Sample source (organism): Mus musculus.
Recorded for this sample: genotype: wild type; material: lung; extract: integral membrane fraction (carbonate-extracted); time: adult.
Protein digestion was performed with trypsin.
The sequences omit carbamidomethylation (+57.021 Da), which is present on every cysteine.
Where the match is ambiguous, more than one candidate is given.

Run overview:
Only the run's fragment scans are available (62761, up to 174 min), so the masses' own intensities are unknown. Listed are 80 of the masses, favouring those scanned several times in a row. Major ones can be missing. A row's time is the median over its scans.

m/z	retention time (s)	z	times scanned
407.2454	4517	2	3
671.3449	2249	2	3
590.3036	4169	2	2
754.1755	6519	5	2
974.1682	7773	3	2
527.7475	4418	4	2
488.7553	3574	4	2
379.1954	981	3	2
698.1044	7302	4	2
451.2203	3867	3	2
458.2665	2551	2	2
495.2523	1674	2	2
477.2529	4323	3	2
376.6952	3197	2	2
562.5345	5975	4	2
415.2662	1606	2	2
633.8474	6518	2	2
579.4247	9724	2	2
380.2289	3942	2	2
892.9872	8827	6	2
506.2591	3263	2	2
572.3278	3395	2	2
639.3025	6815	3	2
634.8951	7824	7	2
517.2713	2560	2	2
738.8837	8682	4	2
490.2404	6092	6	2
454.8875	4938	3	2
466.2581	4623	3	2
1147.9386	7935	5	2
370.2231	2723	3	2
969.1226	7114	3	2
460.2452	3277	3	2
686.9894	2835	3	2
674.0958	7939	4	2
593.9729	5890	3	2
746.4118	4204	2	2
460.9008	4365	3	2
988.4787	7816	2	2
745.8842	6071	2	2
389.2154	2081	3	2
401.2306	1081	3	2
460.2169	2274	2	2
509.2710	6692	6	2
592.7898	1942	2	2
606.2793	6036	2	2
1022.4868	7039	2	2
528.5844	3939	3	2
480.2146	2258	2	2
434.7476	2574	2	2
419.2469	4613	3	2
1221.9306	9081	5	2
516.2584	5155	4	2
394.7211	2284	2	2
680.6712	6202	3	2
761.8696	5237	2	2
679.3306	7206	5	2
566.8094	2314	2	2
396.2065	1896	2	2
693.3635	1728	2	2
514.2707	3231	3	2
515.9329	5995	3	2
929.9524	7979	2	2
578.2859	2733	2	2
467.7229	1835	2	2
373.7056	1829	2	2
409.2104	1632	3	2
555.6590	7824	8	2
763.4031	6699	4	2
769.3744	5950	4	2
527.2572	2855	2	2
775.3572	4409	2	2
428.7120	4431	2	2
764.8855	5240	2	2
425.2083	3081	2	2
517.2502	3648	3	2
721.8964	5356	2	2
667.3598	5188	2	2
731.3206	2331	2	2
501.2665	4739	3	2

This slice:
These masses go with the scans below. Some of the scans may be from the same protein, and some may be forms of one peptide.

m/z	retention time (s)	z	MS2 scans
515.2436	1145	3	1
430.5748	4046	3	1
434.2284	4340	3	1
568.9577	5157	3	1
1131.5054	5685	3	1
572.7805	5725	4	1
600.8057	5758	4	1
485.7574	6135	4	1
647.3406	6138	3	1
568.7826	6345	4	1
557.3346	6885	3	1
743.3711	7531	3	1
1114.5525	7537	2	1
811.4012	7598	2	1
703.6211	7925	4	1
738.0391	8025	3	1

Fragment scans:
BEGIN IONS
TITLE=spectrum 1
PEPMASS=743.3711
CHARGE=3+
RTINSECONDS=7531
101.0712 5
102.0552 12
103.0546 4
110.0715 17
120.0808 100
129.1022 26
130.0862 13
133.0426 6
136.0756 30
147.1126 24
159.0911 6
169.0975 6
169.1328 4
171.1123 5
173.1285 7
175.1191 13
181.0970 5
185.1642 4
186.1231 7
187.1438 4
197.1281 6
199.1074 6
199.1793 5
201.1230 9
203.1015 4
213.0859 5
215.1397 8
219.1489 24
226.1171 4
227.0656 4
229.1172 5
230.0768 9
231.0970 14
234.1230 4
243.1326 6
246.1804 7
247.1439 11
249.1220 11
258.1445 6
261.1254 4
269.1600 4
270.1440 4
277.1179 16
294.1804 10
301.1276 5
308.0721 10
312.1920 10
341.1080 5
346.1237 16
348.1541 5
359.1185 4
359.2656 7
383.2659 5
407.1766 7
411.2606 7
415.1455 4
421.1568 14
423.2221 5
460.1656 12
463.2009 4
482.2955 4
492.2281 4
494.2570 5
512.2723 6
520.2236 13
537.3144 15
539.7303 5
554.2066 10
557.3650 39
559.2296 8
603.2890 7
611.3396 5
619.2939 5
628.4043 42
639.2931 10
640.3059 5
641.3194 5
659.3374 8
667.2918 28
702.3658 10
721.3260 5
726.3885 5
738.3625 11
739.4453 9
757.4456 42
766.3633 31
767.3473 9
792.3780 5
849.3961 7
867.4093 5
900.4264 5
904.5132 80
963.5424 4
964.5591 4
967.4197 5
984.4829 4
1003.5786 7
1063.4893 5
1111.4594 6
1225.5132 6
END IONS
Fragment assignments:
mz,ion
147.11,y1 +K
246.18,y2 +V
359.27,y3 +L
557.37,y5 +PT
628.40,y6 +A
757.45,y7 +E
904.51,y8 +F
1003.58,y9 +V
247.14,b2 +FV
407.18,b3 +C
554.21,b4 +M(+15.99)
667.29,b5 +L
766.36,b6 +V
867.41,b7 +T
1225.51,b10 +EDN
129.10,y1-H2O
130.09,y1-NH3
702.37,b6-CH4SO
849.40,b7-H2O
219.15,a2
738.36,a6
169.10,int AP
171.11,int PT-CO
173.13,int VT-CO
181.10,int PT-H2O
187.14,int TL-CO
197.13,int TL-H2O
199.11,int PT
201.12,int VT
203.10,int TE-CO
213.09,int TE-H2O
215.14,int TL
230.08,int DN
231.10,int TE
249.12,int FE-CO
261.13,int M(+15.99)L
270.14,int APT
277.12,int FE
294.18,int PTL-H2O
308.07,int CM(+15.99)
312.19,int PTL
341.11,int EDN-H2O
346.12,int TED
348.15,int FEA
359.12,int EDN
411.26,int PTLV
421.16,int CM(+15.99)L
460.17,int TEDN
520.22,int VCM(+15.99)L
102.06,imm. E
120.08,imm. F
133.04,imm. C(cam)
Interpretation: FVCM(+15.99)LVTEDNVFEAPTLVK (confidence 99%)
Protein: CD166 antigen (Alcam, Q61490)

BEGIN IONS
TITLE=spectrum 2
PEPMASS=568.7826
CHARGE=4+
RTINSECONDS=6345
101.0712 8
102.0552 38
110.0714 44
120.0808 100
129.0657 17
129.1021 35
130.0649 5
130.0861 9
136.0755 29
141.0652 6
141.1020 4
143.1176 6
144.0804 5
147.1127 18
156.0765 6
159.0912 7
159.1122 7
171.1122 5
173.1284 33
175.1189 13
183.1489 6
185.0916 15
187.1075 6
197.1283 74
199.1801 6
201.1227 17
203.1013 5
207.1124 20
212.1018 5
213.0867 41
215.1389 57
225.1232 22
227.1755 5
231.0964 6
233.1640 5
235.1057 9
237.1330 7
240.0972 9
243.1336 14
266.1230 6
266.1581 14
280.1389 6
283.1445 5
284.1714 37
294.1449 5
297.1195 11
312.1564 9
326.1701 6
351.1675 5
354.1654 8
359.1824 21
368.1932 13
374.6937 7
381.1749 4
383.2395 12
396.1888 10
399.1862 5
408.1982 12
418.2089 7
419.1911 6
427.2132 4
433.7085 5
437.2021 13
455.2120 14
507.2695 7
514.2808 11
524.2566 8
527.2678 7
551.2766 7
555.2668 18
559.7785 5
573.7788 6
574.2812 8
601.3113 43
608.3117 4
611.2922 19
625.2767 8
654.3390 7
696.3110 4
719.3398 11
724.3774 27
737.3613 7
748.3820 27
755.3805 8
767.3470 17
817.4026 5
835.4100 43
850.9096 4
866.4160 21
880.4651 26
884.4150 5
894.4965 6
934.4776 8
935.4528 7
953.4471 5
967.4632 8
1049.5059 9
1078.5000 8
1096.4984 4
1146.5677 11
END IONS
Fragment assignments:
mz,ion
147.11,y1 +K
284.17,y2 +H
383.24,y3 +V
514.28,y4 +M
601.31,y5 +S
748.38,y6 +F
374.69,y6²⁺
835.41,y7 +S
418.21,y7²⁺
934.48,y8 +V
1049.51,y9 +D
1146.57,y10 +P
573.78,y10²⁺
850.91,y15²⁺
243.13,b2 +EL
129.10,y1-H2O
130.09,y1-NH3
266.16,y2-H2O
817.40,y7-H2O
225.12,b2-H2O
354.17,b3-H2O
455.21,b4-H2O
555.27,b10-NH3²⁺
102.06,a1
215.14,a2
143.12,int VA-CO
159.11,int VS-CO
171.11,int VA
173.13,int TV-CO
185.09,int PD-CO
187.11,int VS
201.12,int TV
203.10,int ET-CO
207.11,int SF-CO
213.09,int PD
231.10,int ET
235.11,int SF
237.13,int VH
266.12,int HQ
280.14,int AAH
312.16,int PDV
399.19,int PDVS
408.20,int AAHQ
101.07,imm. Q
110.07,imm. H
120.08,imm. F
574.28,y10²⁺ 13C
Interpretation: ELETVAAHQFPDVSFSMVHK (confidence 99%)
Protein: BOS complex subunit NCLN (Ncln, Q8VCM8)

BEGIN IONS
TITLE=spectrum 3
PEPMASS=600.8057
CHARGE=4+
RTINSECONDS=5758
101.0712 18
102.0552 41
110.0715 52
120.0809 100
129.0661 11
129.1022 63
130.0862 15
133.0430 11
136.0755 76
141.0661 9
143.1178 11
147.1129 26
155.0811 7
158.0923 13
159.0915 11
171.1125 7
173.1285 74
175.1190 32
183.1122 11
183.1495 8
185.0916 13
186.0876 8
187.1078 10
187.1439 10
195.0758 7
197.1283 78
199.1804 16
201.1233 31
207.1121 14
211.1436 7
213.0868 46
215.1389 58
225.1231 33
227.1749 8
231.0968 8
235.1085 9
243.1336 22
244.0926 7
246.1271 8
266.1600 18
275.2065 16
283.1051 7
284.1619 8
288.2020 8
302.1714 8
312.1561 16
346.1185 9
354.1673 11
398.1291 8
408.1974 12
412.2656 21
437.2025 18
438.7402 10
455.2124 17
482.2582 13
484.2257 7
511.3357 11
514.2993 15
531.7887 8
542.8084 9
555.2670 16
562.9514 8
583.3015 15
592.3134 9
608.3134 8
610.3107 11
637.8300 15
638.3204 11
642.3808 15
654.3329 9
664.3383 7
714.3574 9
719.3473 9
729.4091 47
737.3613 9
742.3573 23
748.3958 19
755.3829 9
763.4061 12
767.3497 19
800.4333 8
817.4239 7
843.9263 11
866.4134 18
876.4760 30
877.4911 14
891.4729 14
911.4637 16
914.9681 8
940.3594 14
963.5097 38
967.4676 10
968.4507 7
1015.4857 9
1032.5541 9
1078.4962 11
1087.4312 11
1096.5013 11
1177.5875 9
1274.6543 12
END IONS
Compared with scan 2, this peptide measures about 128.09 Da heavier. Recurring here: scan 2's b2 and y1. Moved by the same mass: scan 2's y2 to 412.27 (y3 here), y3 to 511.34 (y4 here), y4 to 642.38 (y5 here), y5 to 729.41 (y6 here), y6 to 876.48 (y7 here).
Fragment assignments:
mz,ion
147.11,y1 +K
275.21,y2 +K
412.27,y3 +H
511.34,y4 +V
642.38,y5 +M
729.41,y6 +S
876.48,y7 +F
438.74,y7²⁺
963.51,y8 +S
482.26,y8²⁺
531.79,y9²⁺ +V
1177.59,y10 +D
1274.65,y11 +P
637.83,y11²⁺
843.93,y14²⁺ +HQF
562.95,y14³⁺
914.97,y16²⁺ +AA
610.31,y16³⁺
243.13,b2 +EL
714.36,b7
719.35,b13²⁺
129.10,y1-H2O
130.09,y1-NH3
225.12,b2-H2O
354.17,b3-H2O
455.21,b4-H2O
555.27,b10-NH3²⁺
102.06,a1
215.14,a2
312.16,int PDV
408.20,int AAHQ
101.07,imm. Q
110.07,imm. H
120.08,imm. F
Interpretation: ELETVAAHQFPDVSFSMVHKK (confidence 99%)
Protein: BOS complex subunit NCLN (Ncln, Q8VCM8)

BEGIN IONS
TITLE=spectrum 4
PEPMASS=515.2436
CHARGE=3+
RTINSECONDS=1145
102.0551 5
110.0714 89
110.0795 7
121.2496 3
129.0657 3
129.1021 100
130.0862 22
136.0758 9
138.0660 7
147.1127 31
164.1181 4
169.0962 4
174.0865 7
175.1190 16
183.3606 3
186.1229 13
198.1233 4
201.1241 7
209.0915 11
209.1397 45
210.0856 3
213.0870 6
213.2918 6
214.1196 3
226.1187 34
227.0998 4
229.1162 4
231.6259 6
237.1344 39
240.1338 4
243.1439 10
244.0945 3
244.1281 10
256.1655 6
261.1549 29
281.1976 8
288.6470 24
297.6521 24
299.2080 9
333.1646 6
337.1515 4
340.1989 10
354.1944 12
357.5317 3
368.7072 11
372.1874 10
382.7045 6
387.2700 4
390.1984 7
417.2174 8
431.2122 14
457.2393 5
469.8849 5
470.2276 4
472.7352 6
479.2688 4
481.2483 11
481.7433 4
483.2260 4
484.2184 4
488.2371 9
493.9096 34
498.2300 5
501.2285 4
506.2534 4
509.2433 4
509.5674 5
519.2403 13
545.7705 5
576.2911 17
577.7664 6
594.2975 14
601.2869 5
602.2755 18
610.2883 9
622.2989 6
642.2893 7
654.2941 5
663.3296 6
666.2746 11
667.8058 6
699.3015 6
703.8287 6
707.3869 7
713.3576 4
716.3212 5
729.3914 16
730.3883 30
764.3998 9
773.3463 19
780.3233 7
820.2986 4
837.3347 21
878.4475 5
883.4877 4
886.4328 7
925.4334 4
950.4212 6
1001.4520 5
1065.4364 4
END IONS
Fragment assignments:
mz,ion
147.11,y1 +K
261.15,y2 +N
390.20,y3 +E
519.24,y4 +E
666.27,y5 +M(+15.99)
780.32,y6 +N
837.33,y7 +G
950.42,y8 +L
1065.44,y9 +D
654.29,y11²⁺ +NK
703.83,y12²⁺ +V
237.13,b2 +HV
479.27,b4 +NK
594.30,b5 +D
297.65,b5²⁺
707.39,b6 +L
354.19,b6²⁺
764.40,b7 +G
382.70,b7²⁺
878.45,b8 +N
577.77,b10²⁺ +M(+15.99)E
642.29,b11²⁺ +E
699.30,b12²⁺ +N
129.10,y1-H2O
130.09,y1-NH3
243.14,y2-H2O
244.13,y2-NH3
372.19,y3-H2O
501.23,y4-H2O
602.28,y5-CH4SO
716.32,y6-CH4SO
820.30,y7-NH3
1001.45,y9-CH4SO
622.30,y11-CH4SO²⁺
333.16,b3-H2O
231.63,b4-NH3²⁺
576.29,b5-H2O
288.65,b5-H2O²⁺
431.21,b8-NH3²⁺
209.14,a2
493.91,precursor-CH4SO³⁺
509.24,precursor-H2O³⁺
509.57,precursor-NH3³⁺
186.12,int VN-CO
201.12,int DL-CO
214.12,int VN
229.12,int DL
457.24,int VNKD
102.06,imm. E
110.07,imm. H
Interpretation: HVNKDLGNM(+15.99)EENK (confidence 99%)
Protein: CD166 antigen (Alcam, Q61490)

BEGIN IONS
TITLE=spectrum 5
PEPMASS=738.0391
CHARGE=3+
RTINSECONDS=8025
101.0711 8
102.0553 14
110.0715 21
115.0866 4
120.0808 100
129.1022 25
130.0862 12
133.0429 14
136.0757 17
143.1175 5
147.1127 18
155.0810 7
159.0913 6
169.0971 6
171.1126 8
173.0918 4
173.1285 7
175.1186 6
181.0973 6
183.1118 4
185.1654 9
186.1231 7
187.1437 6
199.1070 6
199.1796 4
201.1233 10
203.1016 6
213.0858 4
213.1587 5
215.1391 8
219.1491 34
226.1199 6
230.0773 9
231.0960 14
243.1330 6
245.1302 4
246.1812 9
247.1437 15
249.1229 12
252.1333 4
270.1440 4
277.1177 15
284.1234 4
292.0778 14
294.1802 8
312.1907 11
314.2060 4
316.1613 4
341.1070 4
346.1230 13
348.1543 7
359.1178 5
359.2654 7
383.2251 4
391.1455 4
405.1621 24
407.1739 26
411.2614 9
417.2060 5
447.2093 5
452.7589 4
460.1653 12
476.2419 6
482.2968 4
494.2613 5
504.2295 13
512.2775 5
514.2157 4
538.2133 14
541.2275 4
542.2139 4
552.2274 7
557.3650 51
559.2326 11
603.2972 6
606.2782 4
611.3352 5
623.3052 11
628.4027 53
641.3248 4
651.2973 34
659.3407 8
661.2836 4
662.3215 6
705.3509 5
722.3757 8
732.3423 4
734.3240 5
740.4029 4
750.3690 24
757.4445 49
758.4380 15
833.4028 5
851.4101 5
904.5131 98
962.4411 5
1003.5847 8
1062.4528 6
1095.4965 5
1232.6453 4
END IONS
Compared with scan 1, the neutral mass is about 16.00 Da lighter. Recurring here: that scan's y1, y2, y3, y5, y6, y7, y8 and y9. Moved by the same mass: scan 1's b4 to 538.21, b5 to 651.30, b6 to 750.37, b7 to 851.41.
Fragment assignments:
mz,ion
147.11,y1 +K
246.18,y2 +V
359.27,y3 +L
557.37,y5 +PT
628.40,y6 +A
757.44,y7 +E
904.51,y8 +F
452.76,y8²⁺
1003.58,y9 +V
1232.65,y11 +DN
247.14,b2 +FV
407.17,b3 +C
538.21,b4 +M
651.30,b5 +L
750.37,b6 +V
851.41,b7 +T
129.10,y1-H2O
130.09,y1-NH3
833.40,b7-H2O
962.44,b8-H2O
219.15,a2
623.31,a5
722.38,a6
169.10,int AP
171.11,int PT-CO
173.13,int VT-CO
181.10,int PT-H2O
183.11,int VT-H2O
185.17,int LV-CO
187.14,int TL-CO
199.11,int PT
201.12,int VT
203.10,int TE-CO
213.09,int TE-H2O
213.16,int LV
215.14,int TL
230.08,int DN
231.10,int TE
245.13,int ML
249.12,int FE-CO
252.13,int APT-H2O
270.14,int APT
277.12,int FE
292.08,int CM
294.18,int PTL-H2O
312.19,int PTL
314.21,int LVT
341.11,int EDN-H2O
346.12,int TED
348.15,int FEA
359.12,int EDN
391.15,int VCM
405.16,int CML
411.26,int PTLV
460.17,int TEDN
504.23,int VCML
102.06,imm. E
120.08,imm. F
133.04,imm. C(cam)
Interpretation: FVCMLVTEDNVFEAPTLVK (confidence 99%)
Protein: CD166 antigen (Alcam, Q61490)

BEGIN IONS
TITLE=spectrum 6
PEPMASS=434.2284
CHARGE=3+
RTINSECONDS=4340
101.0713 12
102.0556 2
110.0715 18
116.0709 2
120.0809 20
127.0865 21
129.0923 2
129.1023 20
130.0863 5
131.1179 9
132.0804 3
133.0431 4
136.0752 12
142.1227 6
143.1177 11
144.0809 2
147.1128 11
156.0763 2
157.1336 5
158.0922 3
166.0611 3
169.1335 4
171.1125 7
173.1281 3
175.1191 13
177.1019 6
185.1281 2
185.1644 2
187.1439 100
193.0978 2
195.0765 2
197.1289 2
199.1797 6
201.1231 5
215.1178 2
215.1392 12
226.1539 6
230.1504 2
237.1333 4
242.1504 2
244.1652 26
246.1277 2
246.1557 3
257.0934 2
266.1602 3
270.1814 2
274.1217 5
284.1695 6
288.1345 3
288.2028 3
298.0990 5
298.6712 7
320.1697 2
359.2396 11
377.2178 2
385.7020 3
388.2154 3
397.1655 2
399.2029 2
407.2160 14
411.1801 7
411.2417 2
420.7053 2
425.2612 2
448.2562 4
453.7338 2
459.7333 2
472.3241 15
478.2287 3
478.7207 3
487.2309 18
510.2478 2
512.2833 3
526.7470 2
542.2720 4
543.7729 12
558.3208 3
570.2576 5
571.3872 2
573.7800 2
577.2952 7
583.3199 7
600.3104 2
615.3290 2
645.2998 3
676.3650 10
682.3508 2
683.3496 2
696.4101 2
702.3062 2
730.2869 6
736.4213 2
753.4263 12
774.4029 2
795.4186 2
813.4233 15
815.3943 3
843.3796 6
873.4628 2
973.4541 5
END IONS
Fragment assignments:
mz,ion
147.11,y1 +K
244.17,y2 +P
448.26,y4 +GF
577.30,y5 +E
676.37,y6 +V
813.42,y7 +H
407.22,y7²⁺
973.45,y8 +C
487.23,y8²⁺
543.77,y9²⁺ +I
600.31,y10²⁺ +I
215.14,b2 +TI
129.10,y1-H2O
130.09,y1-NH3
226.15,y2-H2O
795.42,y7-H2O
478.23,y8-H2O²⁺
478.72,y8-NH3²⁺
197.13,b2-H2O
187.14,a2
237.13,int HV
246.13,int IC-CO
274.12,int IC
298.10,int CH
397.17,int CHV
411.18,int ICH
510.25,int ICHV
102.06,imm. E
110.07,imm. H
120.08,imm. F
133.04,imm. C(cam)
Interpretation: TIICHVEGFPK (confidence 99%)
Protein: CD166 antigen (Alcam, Q61490)

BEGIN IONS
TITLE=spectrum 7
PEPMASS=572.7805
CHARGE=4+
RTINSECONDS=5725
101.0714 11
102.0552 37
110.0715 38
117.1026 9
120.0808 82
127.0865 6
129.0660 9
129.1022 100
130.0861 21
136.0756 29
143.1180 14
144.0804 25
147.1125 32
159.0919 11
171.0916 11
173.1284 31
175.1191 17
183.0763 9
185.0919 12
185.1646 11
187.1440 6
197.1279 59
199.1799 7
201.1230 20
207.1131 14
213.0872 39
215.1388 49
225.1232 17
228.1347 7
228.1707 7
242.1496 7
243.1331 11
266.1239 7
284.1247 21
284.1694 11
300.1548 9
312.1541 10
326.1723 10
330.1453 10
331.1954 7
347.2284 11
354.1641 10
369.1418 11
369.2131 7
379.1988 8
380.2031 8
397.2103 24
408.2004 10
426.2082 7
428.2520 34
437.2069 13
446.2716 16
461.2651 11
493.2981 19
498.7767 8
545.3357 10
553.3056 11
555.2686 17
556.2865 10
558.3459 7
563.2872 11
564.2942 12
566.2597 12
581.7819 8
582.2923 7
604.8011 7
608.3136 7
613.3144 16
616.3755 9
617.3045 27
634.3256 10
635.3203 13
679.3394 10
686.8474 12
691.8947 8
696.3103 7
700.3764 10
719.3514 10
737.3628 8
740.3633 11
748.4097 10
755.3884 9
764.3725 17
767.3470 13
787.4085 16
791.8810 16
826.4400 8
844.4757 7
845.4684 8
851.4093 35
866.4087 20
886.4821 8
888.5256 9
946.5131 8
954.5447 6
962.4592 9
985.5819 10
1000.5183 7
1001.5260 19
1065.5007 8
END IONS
Compared with scan 2, the neutral mass is about 15.99 Da heavier. Shared peaks include scan 2's b2, y1 and y2. Shifted by that mass, divided by the ion's charge: that scan's y5 to 617.30, y6 to 764.37, y9 to 1065.50, y10²⁺ to 581.78.
Fragment assignments:
mz,ion
147.11,y1 +K
284.17,y2 +H
617.30,y5 +SM(+15.99)V
764.37,y6 +F
1065.50,y9 +DVS
581.78,y10²⁺ +P
437.21,y11³⁺ +F
243.13,b2 +EL
851.41,b8
426.21,b8²⁺
719.35,b13²⁺
129.10,y1-H2O
130.09,y1-NH3
553.31,y5-CH4SO
300.15,y5-H2O²⁺
700.38,y6-CH4SO
787.41,y7-CH4SO
225.12,b2-H2O
354.16,b3-H2O
962.46,b9-NH3
555.27,b10-NH3²⁺
102.06,a1
215.14,a2
242.15,int VAA
312.15,int PDV
408.20,int AAHQ
101.07,imm. Q
110.07,imm. H
120.08,imm. F
Interpretation: ELETVAAHQFPDVSFSM(+15.99)VHK (confidence 99%)
Protein: BOS complex subunit NCLN (Ncln, Q8VCM8)

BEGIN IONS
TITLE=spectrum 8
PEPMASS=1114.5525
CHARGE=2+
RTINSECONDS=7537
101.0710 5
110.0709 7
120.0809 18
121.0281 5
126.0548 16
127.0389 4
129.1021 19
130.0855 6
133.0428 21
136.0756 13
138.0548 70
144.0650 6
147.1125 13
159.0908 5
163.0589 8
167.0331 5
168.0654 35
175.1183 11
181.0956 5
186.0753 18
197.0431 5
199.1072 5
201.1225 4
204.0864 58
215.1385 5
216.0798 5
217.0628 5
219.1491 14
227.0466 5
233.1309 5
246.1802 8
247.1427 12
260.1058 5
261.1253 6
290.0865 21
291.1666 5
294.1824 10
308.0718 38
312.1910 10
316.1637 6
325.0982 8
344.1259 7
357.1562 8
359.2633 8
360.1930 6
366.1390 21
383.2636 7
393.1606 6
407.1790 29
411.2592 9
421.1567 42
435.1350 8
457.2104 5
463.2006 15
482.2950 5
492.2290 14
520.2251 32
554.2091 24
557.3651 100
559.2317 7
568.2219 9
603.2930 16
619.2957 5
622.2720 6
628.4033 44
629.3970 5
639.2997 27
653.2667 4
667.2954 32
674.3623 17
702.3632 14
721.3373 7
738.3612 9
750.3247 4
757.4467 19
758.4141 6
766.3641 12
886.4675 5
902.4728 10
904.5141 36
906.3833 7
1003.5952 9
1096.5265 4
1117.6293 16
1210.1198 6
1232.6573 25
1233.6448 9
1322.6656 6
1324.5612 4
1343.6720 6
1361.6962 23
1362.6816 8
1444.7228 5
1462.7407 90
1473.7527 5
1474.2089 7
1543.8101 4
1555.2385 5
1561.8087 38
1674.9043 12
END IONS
Same neutral mass as scan 1, in a different charge state and at about the same time. Shared peaks include scan 1's y1, y2, y3, y5, y6, y7, y8 and y9.
Fragment assignments:
mz,ion
147.11,y1 +K
246.18,y2 +V
359.26,y3 +L
557.37,y5 +PT
628.40,y6 +A
757.45,y7 +E
904.51,y8 +F
1003.60,y9 +V
1117.63,y10 +N
1232.66,y11 +D
1361.70,y12 +E
1462.74,y13 +T
1561.81,y14 +V
1674.90,y15 +L
247.14,b2 +FV
407.18,b3 +C
554.21,b4 +M(+15.99)
667.30,b5 +L
766.36,b6 +V
129.10,y1-H2O
130.09,y1-NH3
1343.67,y12-H2O
1444.72,y13-H2O
1543.81,y14-H2O
902.47,y16-H2O²⁺
603.29,b5-CH4SO
702.36,b6-CH4SO
219.15,a2
639.30,a5
181.10,int PT-H2O
199.11,int PT
201.12,int VT
215.14,int TL
233.13,int M(+15.99)L-CO
260.11,int VC
261.13,int M(+15.99)L
294.18,int PTL-H2O
308.07,int CM(+15.99)
312.19,int PTL
360.19,int M(+15.99)LV
411.26,int PTLV
421.16,int CM(+15.99)L
520.23,int VCM(+15.99)L
120.08,imm. F
133.04,imm. C(cam)
Interpretation: FVCM(+15.99)LVTEDNVFEAPTLVK (confidence 99%)
Protein: CD166 antigen (Alcam, Q61490)

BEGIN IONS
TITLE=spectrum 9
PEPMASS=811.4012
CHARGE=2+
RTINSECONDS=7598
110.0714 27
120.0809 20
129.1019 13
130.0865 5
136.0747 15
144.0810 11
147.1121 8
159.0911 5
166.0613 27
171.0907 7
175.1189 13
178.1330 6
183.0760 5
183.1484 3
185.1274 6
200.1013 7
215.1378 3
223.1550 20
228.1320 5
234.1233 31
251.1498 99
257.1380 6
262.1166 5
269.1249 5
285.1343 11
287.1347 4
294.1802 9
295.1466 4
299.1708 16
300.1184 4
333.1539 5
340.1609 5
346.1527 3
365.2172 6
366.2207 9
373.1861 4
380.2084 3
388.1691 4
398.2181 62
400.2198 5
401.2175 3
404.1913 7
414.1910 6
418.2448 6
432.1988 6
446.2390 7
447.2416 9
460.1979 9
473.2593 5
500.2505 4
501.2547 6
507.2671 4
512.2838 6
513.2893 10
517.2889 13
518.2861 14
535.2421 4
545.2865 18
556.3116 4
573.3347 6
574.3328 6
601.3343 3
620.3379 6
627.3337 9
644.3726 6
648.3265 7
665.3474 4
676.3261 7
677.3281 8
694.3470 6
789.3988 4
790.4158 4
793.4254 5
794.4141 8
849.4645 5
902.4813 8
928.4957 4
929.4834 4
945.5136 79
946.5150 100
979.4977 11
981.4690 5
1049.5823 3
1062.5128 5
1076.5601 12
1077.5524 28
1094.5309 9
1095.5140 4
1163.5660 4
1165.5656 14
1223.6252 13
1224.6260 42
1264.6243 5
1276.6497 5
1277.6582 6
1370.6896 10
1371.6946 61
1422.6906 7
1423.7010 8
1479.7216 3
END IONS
Fragment assignments:
mz,ion
175.12,y1 +R
694.35,y5
793.43,y6 +V
979.50,y7 +W
1094.53,y8 +D
1165.57,y9 +A
1264.62,y10 +V
1422.69,y12 +SA
200.10,b2 +AQ
287.13,b3 +S
400.22,y3-NH3
677.33,y5-NH3
183.08,b2-NH3
269.12,b3-H2O
340.16,b4-H2O
136.07,imm. Y
159.09,imm. W
1423.70,y12 13C
Interpretation: AQSAVADWVYNELR (confidence 90%)
Protein: Toll-like receptor 9 (Tlr9, Q9EQU3)

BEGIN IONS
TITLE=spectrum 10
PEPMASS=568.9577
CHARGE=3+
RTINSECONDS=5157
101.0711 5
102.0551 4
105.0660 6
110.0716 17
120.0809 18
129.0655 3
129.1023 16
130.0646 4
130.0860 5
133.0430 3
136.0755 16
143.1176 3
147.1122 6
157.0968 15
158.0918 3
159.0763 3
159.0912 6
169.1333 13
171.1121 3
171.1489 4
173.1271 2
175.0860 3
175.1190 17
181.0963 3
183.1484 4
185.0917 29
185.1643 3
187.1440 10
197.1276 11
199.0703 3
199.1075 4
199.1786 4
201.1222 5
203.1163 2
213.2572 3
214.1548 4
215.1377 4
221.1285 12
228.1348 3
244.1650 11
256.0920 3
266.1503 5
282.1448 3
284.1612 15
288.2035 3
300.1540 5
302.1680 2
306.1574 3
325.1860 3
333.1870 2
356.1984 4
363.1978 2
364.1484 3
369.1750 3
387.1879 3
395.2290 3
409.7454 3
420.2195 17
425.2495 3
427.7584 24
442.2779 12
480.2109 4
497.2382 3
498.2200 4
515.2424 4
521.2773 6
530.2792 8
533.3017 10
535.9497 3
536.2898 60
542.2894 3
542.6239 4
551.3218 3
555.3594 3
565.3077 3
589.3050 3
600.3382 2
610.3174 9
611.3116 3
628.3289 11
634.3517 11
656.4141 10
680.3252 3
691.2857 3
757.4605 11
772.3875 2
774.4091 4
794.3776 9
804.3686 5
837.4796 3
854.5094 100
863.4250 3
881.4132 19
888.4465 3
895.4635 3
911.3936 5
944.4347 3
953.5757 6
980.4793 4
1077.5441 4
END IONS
Fragment assignments:
mz,ion
175.12,y1 +R
333.19,y3 +AS
420.22,y4 +S
533.30,y5 +I
634.35,y6 +T
794.38,y7 +C
881.41,y8 +S
980.48,y9 +V
1077.54,y10 +P
515.24,b5
628.33,b6 +L
158.09,y1-NH3
282.14,b3-NH3
497.24,b5-H2O
498.22,b5-NH3
610.32,b6-H2O
101.07,a1
214.15,a2
600.34,a6
133.04,imm. C(cam)
Interpretation: QIGDTLPVSCTISASR (confidence 99%)
Protein: CD166 antigen (Alcam, Q61490)
Probable co-eluting peptide: SPVPTTLPGLR [z=2] - b2 185.09, b3 284.16, y2 288.20, y4 442.28, y5 555.36, y7 757.46, y8 854.51, y9 953.58

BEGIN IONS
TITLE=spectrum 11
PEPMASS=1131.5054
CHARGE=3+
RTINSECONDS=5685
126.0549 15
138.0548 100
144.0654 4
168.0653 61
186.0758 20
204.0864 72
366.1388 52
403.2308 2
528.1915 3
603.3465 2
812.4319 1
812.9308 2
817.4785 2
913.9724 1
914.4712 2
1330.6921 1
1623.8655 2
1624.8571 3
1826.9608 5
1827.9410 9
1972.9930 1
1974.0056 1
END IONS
Fragment assignments:
mz,ion
403.23,y4
603.35,y6 +SI
817.48,y8 +TL
138.05,HexNAc fragment
144.07,HexNAc fragment
168.07,HexNAc-2H2O
186.08,HexNAc-H2O
204.09,HexNAc
366.14,HexHexNAc
528.19,Hex2HexNAc
812.43,Y0²⁺
913.97,Y1²⁺
1623.87,Y0
1826.96,Y1
1972.99,Y1+Fuc
812.93,Y0²⁺ 13C
914.47,Y1²⁺ 13C
1624.86,Y0 13C
1974.01,Y1+Fuc 13C
Interpretation: LSLSEN(+1768.64)YTLSIANAK (confidence 90%)
Protein: CD166 antigen (Alcam, Q61490)

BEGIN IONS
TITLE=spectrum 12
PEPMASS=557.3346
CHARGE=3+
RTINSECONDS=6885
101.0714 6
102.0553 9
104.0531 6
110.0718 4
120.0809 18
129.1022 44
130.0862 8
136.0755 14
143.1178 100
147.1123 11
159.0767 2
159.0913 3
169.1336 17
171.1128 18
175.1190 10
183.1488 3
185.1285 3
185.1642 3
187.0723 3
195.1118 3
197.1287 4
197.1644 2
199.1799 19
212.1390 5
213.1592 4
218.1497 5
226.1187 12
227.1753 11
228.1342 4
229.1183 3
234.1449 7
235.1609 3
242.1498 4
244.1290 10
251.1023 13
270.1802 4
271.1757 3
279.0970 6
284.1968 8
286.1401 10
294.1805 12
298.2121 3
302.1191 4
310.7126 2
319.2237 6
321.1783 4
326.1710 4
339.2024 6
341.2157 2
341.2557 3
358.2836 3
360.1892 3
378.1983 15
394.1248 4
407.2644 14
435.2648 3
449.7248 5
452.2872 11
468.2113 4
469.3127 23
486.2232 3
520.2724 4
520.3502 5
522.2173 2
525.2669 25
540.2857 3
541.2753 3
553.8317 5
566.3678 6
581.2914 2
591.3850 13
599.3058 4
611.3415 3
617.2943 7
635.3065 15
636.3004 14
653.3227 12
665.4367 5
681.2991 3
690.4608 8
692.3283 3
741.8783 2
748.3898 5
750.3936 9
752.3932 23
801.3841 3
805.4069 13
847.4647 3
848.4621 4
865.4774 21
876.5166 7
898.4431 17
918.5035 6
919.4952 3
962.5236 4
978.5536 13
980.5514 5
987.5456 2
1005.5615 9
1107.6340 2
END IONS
Fragment assignments:
mz,ion
147.11,y1 +K
294.18,y2 +F
407.26,y3 +L
520.35,y4 +I
591.39,y5 +A
690.46,y6 +V
876.52,y8 +GE
1005.56,y9 +E
341.26,b3 +KVL
469.31,b4 +Q
235.16,b4²⁺
566.37,b5 +P
665.44,b6 +V
980.55,b9 +EGE
129.10,y1-H2O
130.09,y1-NH3
987.55,y9-H2O
452.29,b4-NH3
962.52,b9-H2O
101.07,imm. Q
102.06,imm. E
120.08,imm. F
Interpretation: KVLQPVEGEVAILFK (confidence 99%)
Protein: CD166 antigen (Alcam, Q61490)

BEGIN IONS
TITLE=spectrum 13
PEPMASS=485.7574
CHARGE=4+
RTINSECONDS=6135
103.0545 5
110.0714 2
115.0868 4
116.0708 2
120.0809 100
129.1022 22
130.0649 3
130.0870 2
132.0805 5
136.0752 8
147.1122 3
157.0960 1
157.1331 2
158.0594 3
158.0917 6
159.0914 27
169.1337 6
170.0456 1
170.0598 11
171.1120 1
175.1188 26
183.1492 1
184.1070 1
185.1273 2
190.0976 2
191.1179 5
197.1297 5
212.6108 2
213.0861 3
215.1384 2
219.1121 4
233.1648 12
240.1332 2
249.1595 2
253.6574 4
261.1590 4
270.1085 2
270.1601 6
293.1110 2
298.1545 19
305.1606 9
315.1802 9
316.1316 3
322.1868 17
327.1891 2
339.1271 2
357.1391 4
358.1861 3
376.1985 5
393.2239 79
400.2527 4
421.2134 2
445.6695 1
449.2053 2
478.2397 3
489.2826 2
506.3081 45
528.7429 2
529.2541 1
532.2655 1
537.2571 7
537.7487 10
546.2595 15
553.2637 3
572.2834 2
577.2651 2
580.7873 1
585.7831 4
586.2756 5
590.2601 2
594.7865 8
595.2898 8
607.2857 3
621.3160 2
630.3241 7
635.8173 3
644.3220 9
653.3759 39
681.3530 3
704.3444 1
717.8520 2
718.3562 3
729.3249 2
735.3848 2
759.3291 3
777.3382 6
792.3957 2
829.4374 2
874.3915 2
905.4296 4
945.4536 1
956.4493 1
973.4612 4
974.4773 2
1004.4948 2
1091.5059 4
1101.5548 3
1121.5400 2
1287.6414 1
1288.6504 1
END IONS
Fragment assignments:
mz,ion
175.12,y1 +R
322.19,y2 +F
393.22,y3 +A
506.31,y4 +I
253.66,y4²⁺
653.38,y5 +F
327.19,y5²⁺
315.18,b2 +WK
158.09,b2²⁺
478.24,b3 +Y
607.29,b4 +E
735.38,b5 +K
1004.49,b8 +PDG
1091.51,b9 +S
546.26,b9²⁺
594.79,b10²⁺ +P
1287.64,b11 +V
644.32,b11²⁺
717.85,b12²⁺ +F
305.16,y2-NH3
376.20,y3-NH3
489.28,y4-NH3
298.15,b2-NH3
590.26,b4-NH3
718.36,b5-NH3
537.26,b9-H2O²⁺
537.75,b9-NH3²⁺
585.78,b10-H2O²⁺
586.28,b10-NH3²⁺
157.13,int IA-CO
169.13,int PV-CO
185.13,int IA
191.12,int AF-CO
197.13,int PV
213.09,int PD
219.11,int AF
233.16,int FI-CO
261.16,int FI
270.11,int PDG
293.11,int YE
357.14,int PDGS
553.26,int PDGSPV
120.08,imm. F
136.08,imm. Y
159.09,imm. W
595.29,b10²⁺ 13C
1288.65,b11 13C
Interpretation: WKYEKPDGSPVFIAFR (confidence 99%)
Protein: CD166 antigen (Alcam, Q61490)

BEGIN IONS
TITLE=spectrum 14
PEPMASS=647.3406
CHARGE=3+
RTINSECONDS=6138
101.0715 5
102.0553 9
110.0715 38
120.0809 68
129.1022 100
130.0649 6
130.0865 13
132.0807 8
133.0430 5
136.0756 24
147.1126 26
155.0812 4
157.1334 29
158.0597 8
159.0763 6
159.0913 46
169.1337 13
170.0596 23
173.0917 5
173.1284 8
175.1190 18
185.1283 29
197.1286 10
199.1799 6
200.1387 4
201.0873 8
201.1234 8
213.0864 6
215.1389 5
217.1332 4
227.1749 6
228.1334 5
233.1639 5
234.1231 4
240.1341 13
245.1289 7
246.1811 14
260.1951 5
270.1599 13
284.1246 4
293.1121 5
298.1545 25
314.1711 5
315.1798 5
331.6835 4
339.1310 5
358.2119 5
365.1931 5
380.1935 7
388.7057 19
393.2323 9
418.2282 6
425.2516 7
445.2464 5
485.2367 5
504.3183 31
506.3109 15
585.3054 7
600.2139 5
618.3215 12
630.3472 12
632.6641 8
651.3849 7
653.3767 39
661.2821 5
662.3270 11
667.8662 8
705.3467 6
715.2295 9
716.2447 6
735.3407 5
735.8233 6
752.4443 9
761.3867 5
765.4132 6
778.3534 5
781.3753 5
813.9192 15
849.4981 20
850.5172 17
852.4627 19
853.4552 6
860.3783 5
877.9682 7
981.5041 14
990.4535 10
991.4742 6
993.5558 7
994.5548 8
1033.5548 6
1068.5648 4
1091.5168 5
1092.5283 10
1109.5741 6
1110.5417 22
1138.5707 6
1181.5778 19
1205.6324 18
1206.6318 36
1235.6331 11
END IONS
Same neutral mass as scan 13, at another charge and at about the same time. The peaks in common include that scan's b2, b9, y1, y4 and y5.
Fragment assignments:
mz,ion
175.12,y1 +R
506.31,y4 +IAF
653.38,y5 +F
752.44,y6 +V
849.50,y7 +P
425.25,y7²⁺
993.56,y9 +GS
1205.63,y11 +PD
315.18,b2 +WK
1091.52,b9
298.15,b2-NH3
102.06,imm. E
120.08,imm. F
136.08,imm. Y
159.09,imm. W
994.55,y9 13C
Interpretation: WKYEKPDGSPVFIAFR (confidence 99%)
Protein: CD166 antigen (Alcam, Q61490)

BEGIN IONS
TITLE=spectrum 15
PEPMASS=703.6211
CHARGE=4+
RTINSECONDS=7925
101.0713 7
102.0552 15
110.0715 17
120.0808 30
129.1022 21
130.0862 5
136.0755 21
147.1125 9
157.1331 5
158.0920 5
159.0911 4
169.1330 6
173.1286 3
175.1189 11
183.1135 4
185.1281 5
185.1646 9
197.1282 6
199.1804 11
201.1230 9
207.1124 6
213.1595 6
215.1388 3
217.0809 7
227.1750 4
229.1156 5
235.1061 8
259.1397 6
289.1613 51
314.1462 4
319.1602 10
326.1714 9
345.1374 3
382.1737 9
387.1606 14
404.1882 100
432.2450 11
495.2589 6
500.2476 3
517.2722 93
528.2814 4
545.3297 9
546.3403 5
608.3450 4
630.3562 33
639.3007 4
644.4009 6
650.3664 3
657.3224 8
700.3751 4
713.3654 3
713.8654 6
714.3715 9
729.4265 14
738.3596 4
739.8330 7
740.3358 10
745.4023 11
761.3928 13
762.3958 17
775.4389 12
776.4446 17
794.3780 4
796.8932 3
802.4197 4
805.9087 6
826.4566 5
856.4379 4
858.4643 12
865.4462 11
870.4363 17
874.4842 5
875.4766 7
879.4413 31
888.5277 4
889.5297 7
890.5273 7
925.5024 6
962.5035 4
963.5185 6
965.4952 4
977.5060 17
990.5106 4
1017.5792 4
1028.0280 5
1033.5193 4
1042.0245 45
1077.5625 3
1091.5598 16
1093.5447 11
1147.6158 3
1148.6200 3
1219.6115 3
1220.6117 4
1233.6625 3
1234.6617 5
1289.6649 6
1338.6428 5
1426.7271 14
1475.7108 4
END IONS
Fragment assignments: none made
Interpretation: no reliable match
Several fragments fit a peptide of similar m/z: KFVGGSGQISEQIMVLLGDK [z=3] - y1 147.11, y3 319.16, y4 432.25, y5 545.33, y6 644.40, b8 761.39, y7 775.44, b9 874.48, y8 888.53

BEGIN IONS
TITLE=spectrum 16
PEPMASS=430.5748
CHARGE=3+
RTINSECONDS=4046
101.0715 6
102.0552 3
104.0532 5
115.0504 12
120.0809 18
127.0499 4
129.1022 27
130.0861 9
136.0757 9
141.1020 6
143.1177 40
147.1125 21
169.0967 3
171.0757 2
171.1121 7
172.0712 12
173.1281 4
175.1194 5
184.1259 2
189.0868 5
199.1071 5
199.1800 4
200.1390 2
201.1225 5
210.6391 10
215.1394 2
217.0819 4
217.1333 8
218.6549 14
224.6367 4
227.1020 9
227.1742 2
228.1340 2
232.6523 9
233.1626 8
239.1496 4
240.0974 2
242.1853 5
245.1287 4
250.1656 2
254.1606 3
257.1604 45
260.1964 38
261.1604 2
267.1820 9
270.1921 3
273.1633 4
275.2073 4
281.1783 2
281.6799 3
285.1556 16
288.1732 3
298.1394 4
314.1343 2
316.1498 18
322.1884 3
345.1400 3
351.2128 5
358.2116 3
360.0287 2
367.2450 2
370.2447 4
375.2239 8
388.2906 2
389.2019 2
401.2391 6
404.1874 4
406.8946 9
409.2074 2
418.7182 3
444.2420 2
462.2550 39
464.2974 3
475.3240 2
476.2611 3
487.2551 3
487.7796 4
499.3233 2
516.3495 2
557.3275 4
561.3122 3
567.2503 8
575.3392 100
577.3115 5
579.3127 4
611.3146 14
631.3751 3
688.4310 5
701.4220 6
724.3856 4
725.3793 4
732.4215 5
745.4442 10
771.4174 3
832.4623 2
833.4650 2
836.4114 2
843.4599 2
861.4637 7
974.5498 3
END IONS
Fragment assignments:
mz,ion
147.11,y1 +K
275.21,y2 +K
388.29,y3 +L
516.35,y4 +Q
631.38,y5 +D
732.42,y6 +T
861.46,y7 +E
974.55,y8 +L
487.78,y8²⁺
561.31,y9²⁺ +F
406.89,y10³⁺ +P
169.10,b2 +AP
129.10,y1-H2O
130.09,y1-NH3
499.32,y4-NH3
250.17,y4-NH3²⁺
843.46,y7-H2O
141.10,a2
288.17,a3
101.07,imm. Q
102.06,imm. E
120.08,imm. F
Interpretation: APFLETDQLKK (confidence 90%)
Protein: CD166 antigen (Alcam, Q61490)
Probable co-eluting peptide: LPRPPPPEMPESLKK [z=4] - b3 367.25, b4 464.30, y4 475.32, y6 701.42, y7 832.46

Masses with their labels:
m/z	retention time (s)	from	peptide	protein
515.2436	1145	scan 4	HVNKDLGNM(+15.99)EENK	Alcam
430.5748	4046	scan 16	APFLETDQLKK	Alcam
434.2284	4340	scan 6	TIICHVEGFPK	Alcam
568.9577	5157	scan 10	QIGDTLPVSCTISASR	Alcam
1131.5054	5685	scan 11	LSLSEN(+1768.64)YTLSIANAK	Alcam
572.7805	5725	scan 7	ELETVAAHQFPDVSFSM(+15.99)VHK	Ncln
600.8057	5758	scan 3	ELETVAAHQFPDVSFSMVHKK	Ncln
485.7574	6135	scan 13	WKYEKPDGSPVFIAFR	Alcam
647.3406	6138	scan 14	WKYEKPDGSPVFIAFR	Alcam
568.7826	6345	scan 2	ELETVAAHQFPDVSFSMVHK	Ncln
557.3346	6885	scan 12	KVLQPVEGEVAILFK	Alcam
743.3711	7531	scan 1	FVCM(+15.99)LVTEDNVFEAPTLVK	Alcam
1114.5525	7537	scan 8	FVCM(+15.99)LVTEDNVFEAPTLVK	Alcam
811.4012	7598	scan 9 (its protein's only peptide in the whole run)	AQSAVADWVYNELR	Tlr9 (rests on one peptide)
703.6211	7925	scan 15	unlabelled	-
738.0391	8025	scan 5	FVCMLVTEDNVFEAPTLVK	Alcam

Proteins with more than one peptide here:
- Scans 1, 4, 5, 6, 8, 10, 11, 12, 13, 14 and 16: 8 peptides of CD166 antigen (Alcam, Q61490). These scans cover residues 56-71, 90-104, 111-129, 143-153, 175-189, 345-360, 432-442 and 560-572 of its 583 residues.
- Scans 2, 3 and 7: 2 peptides of BOS complex subunit NCLN (Ncln, Q8VCM8). These scans cover residues 340-360 of its 563 residues.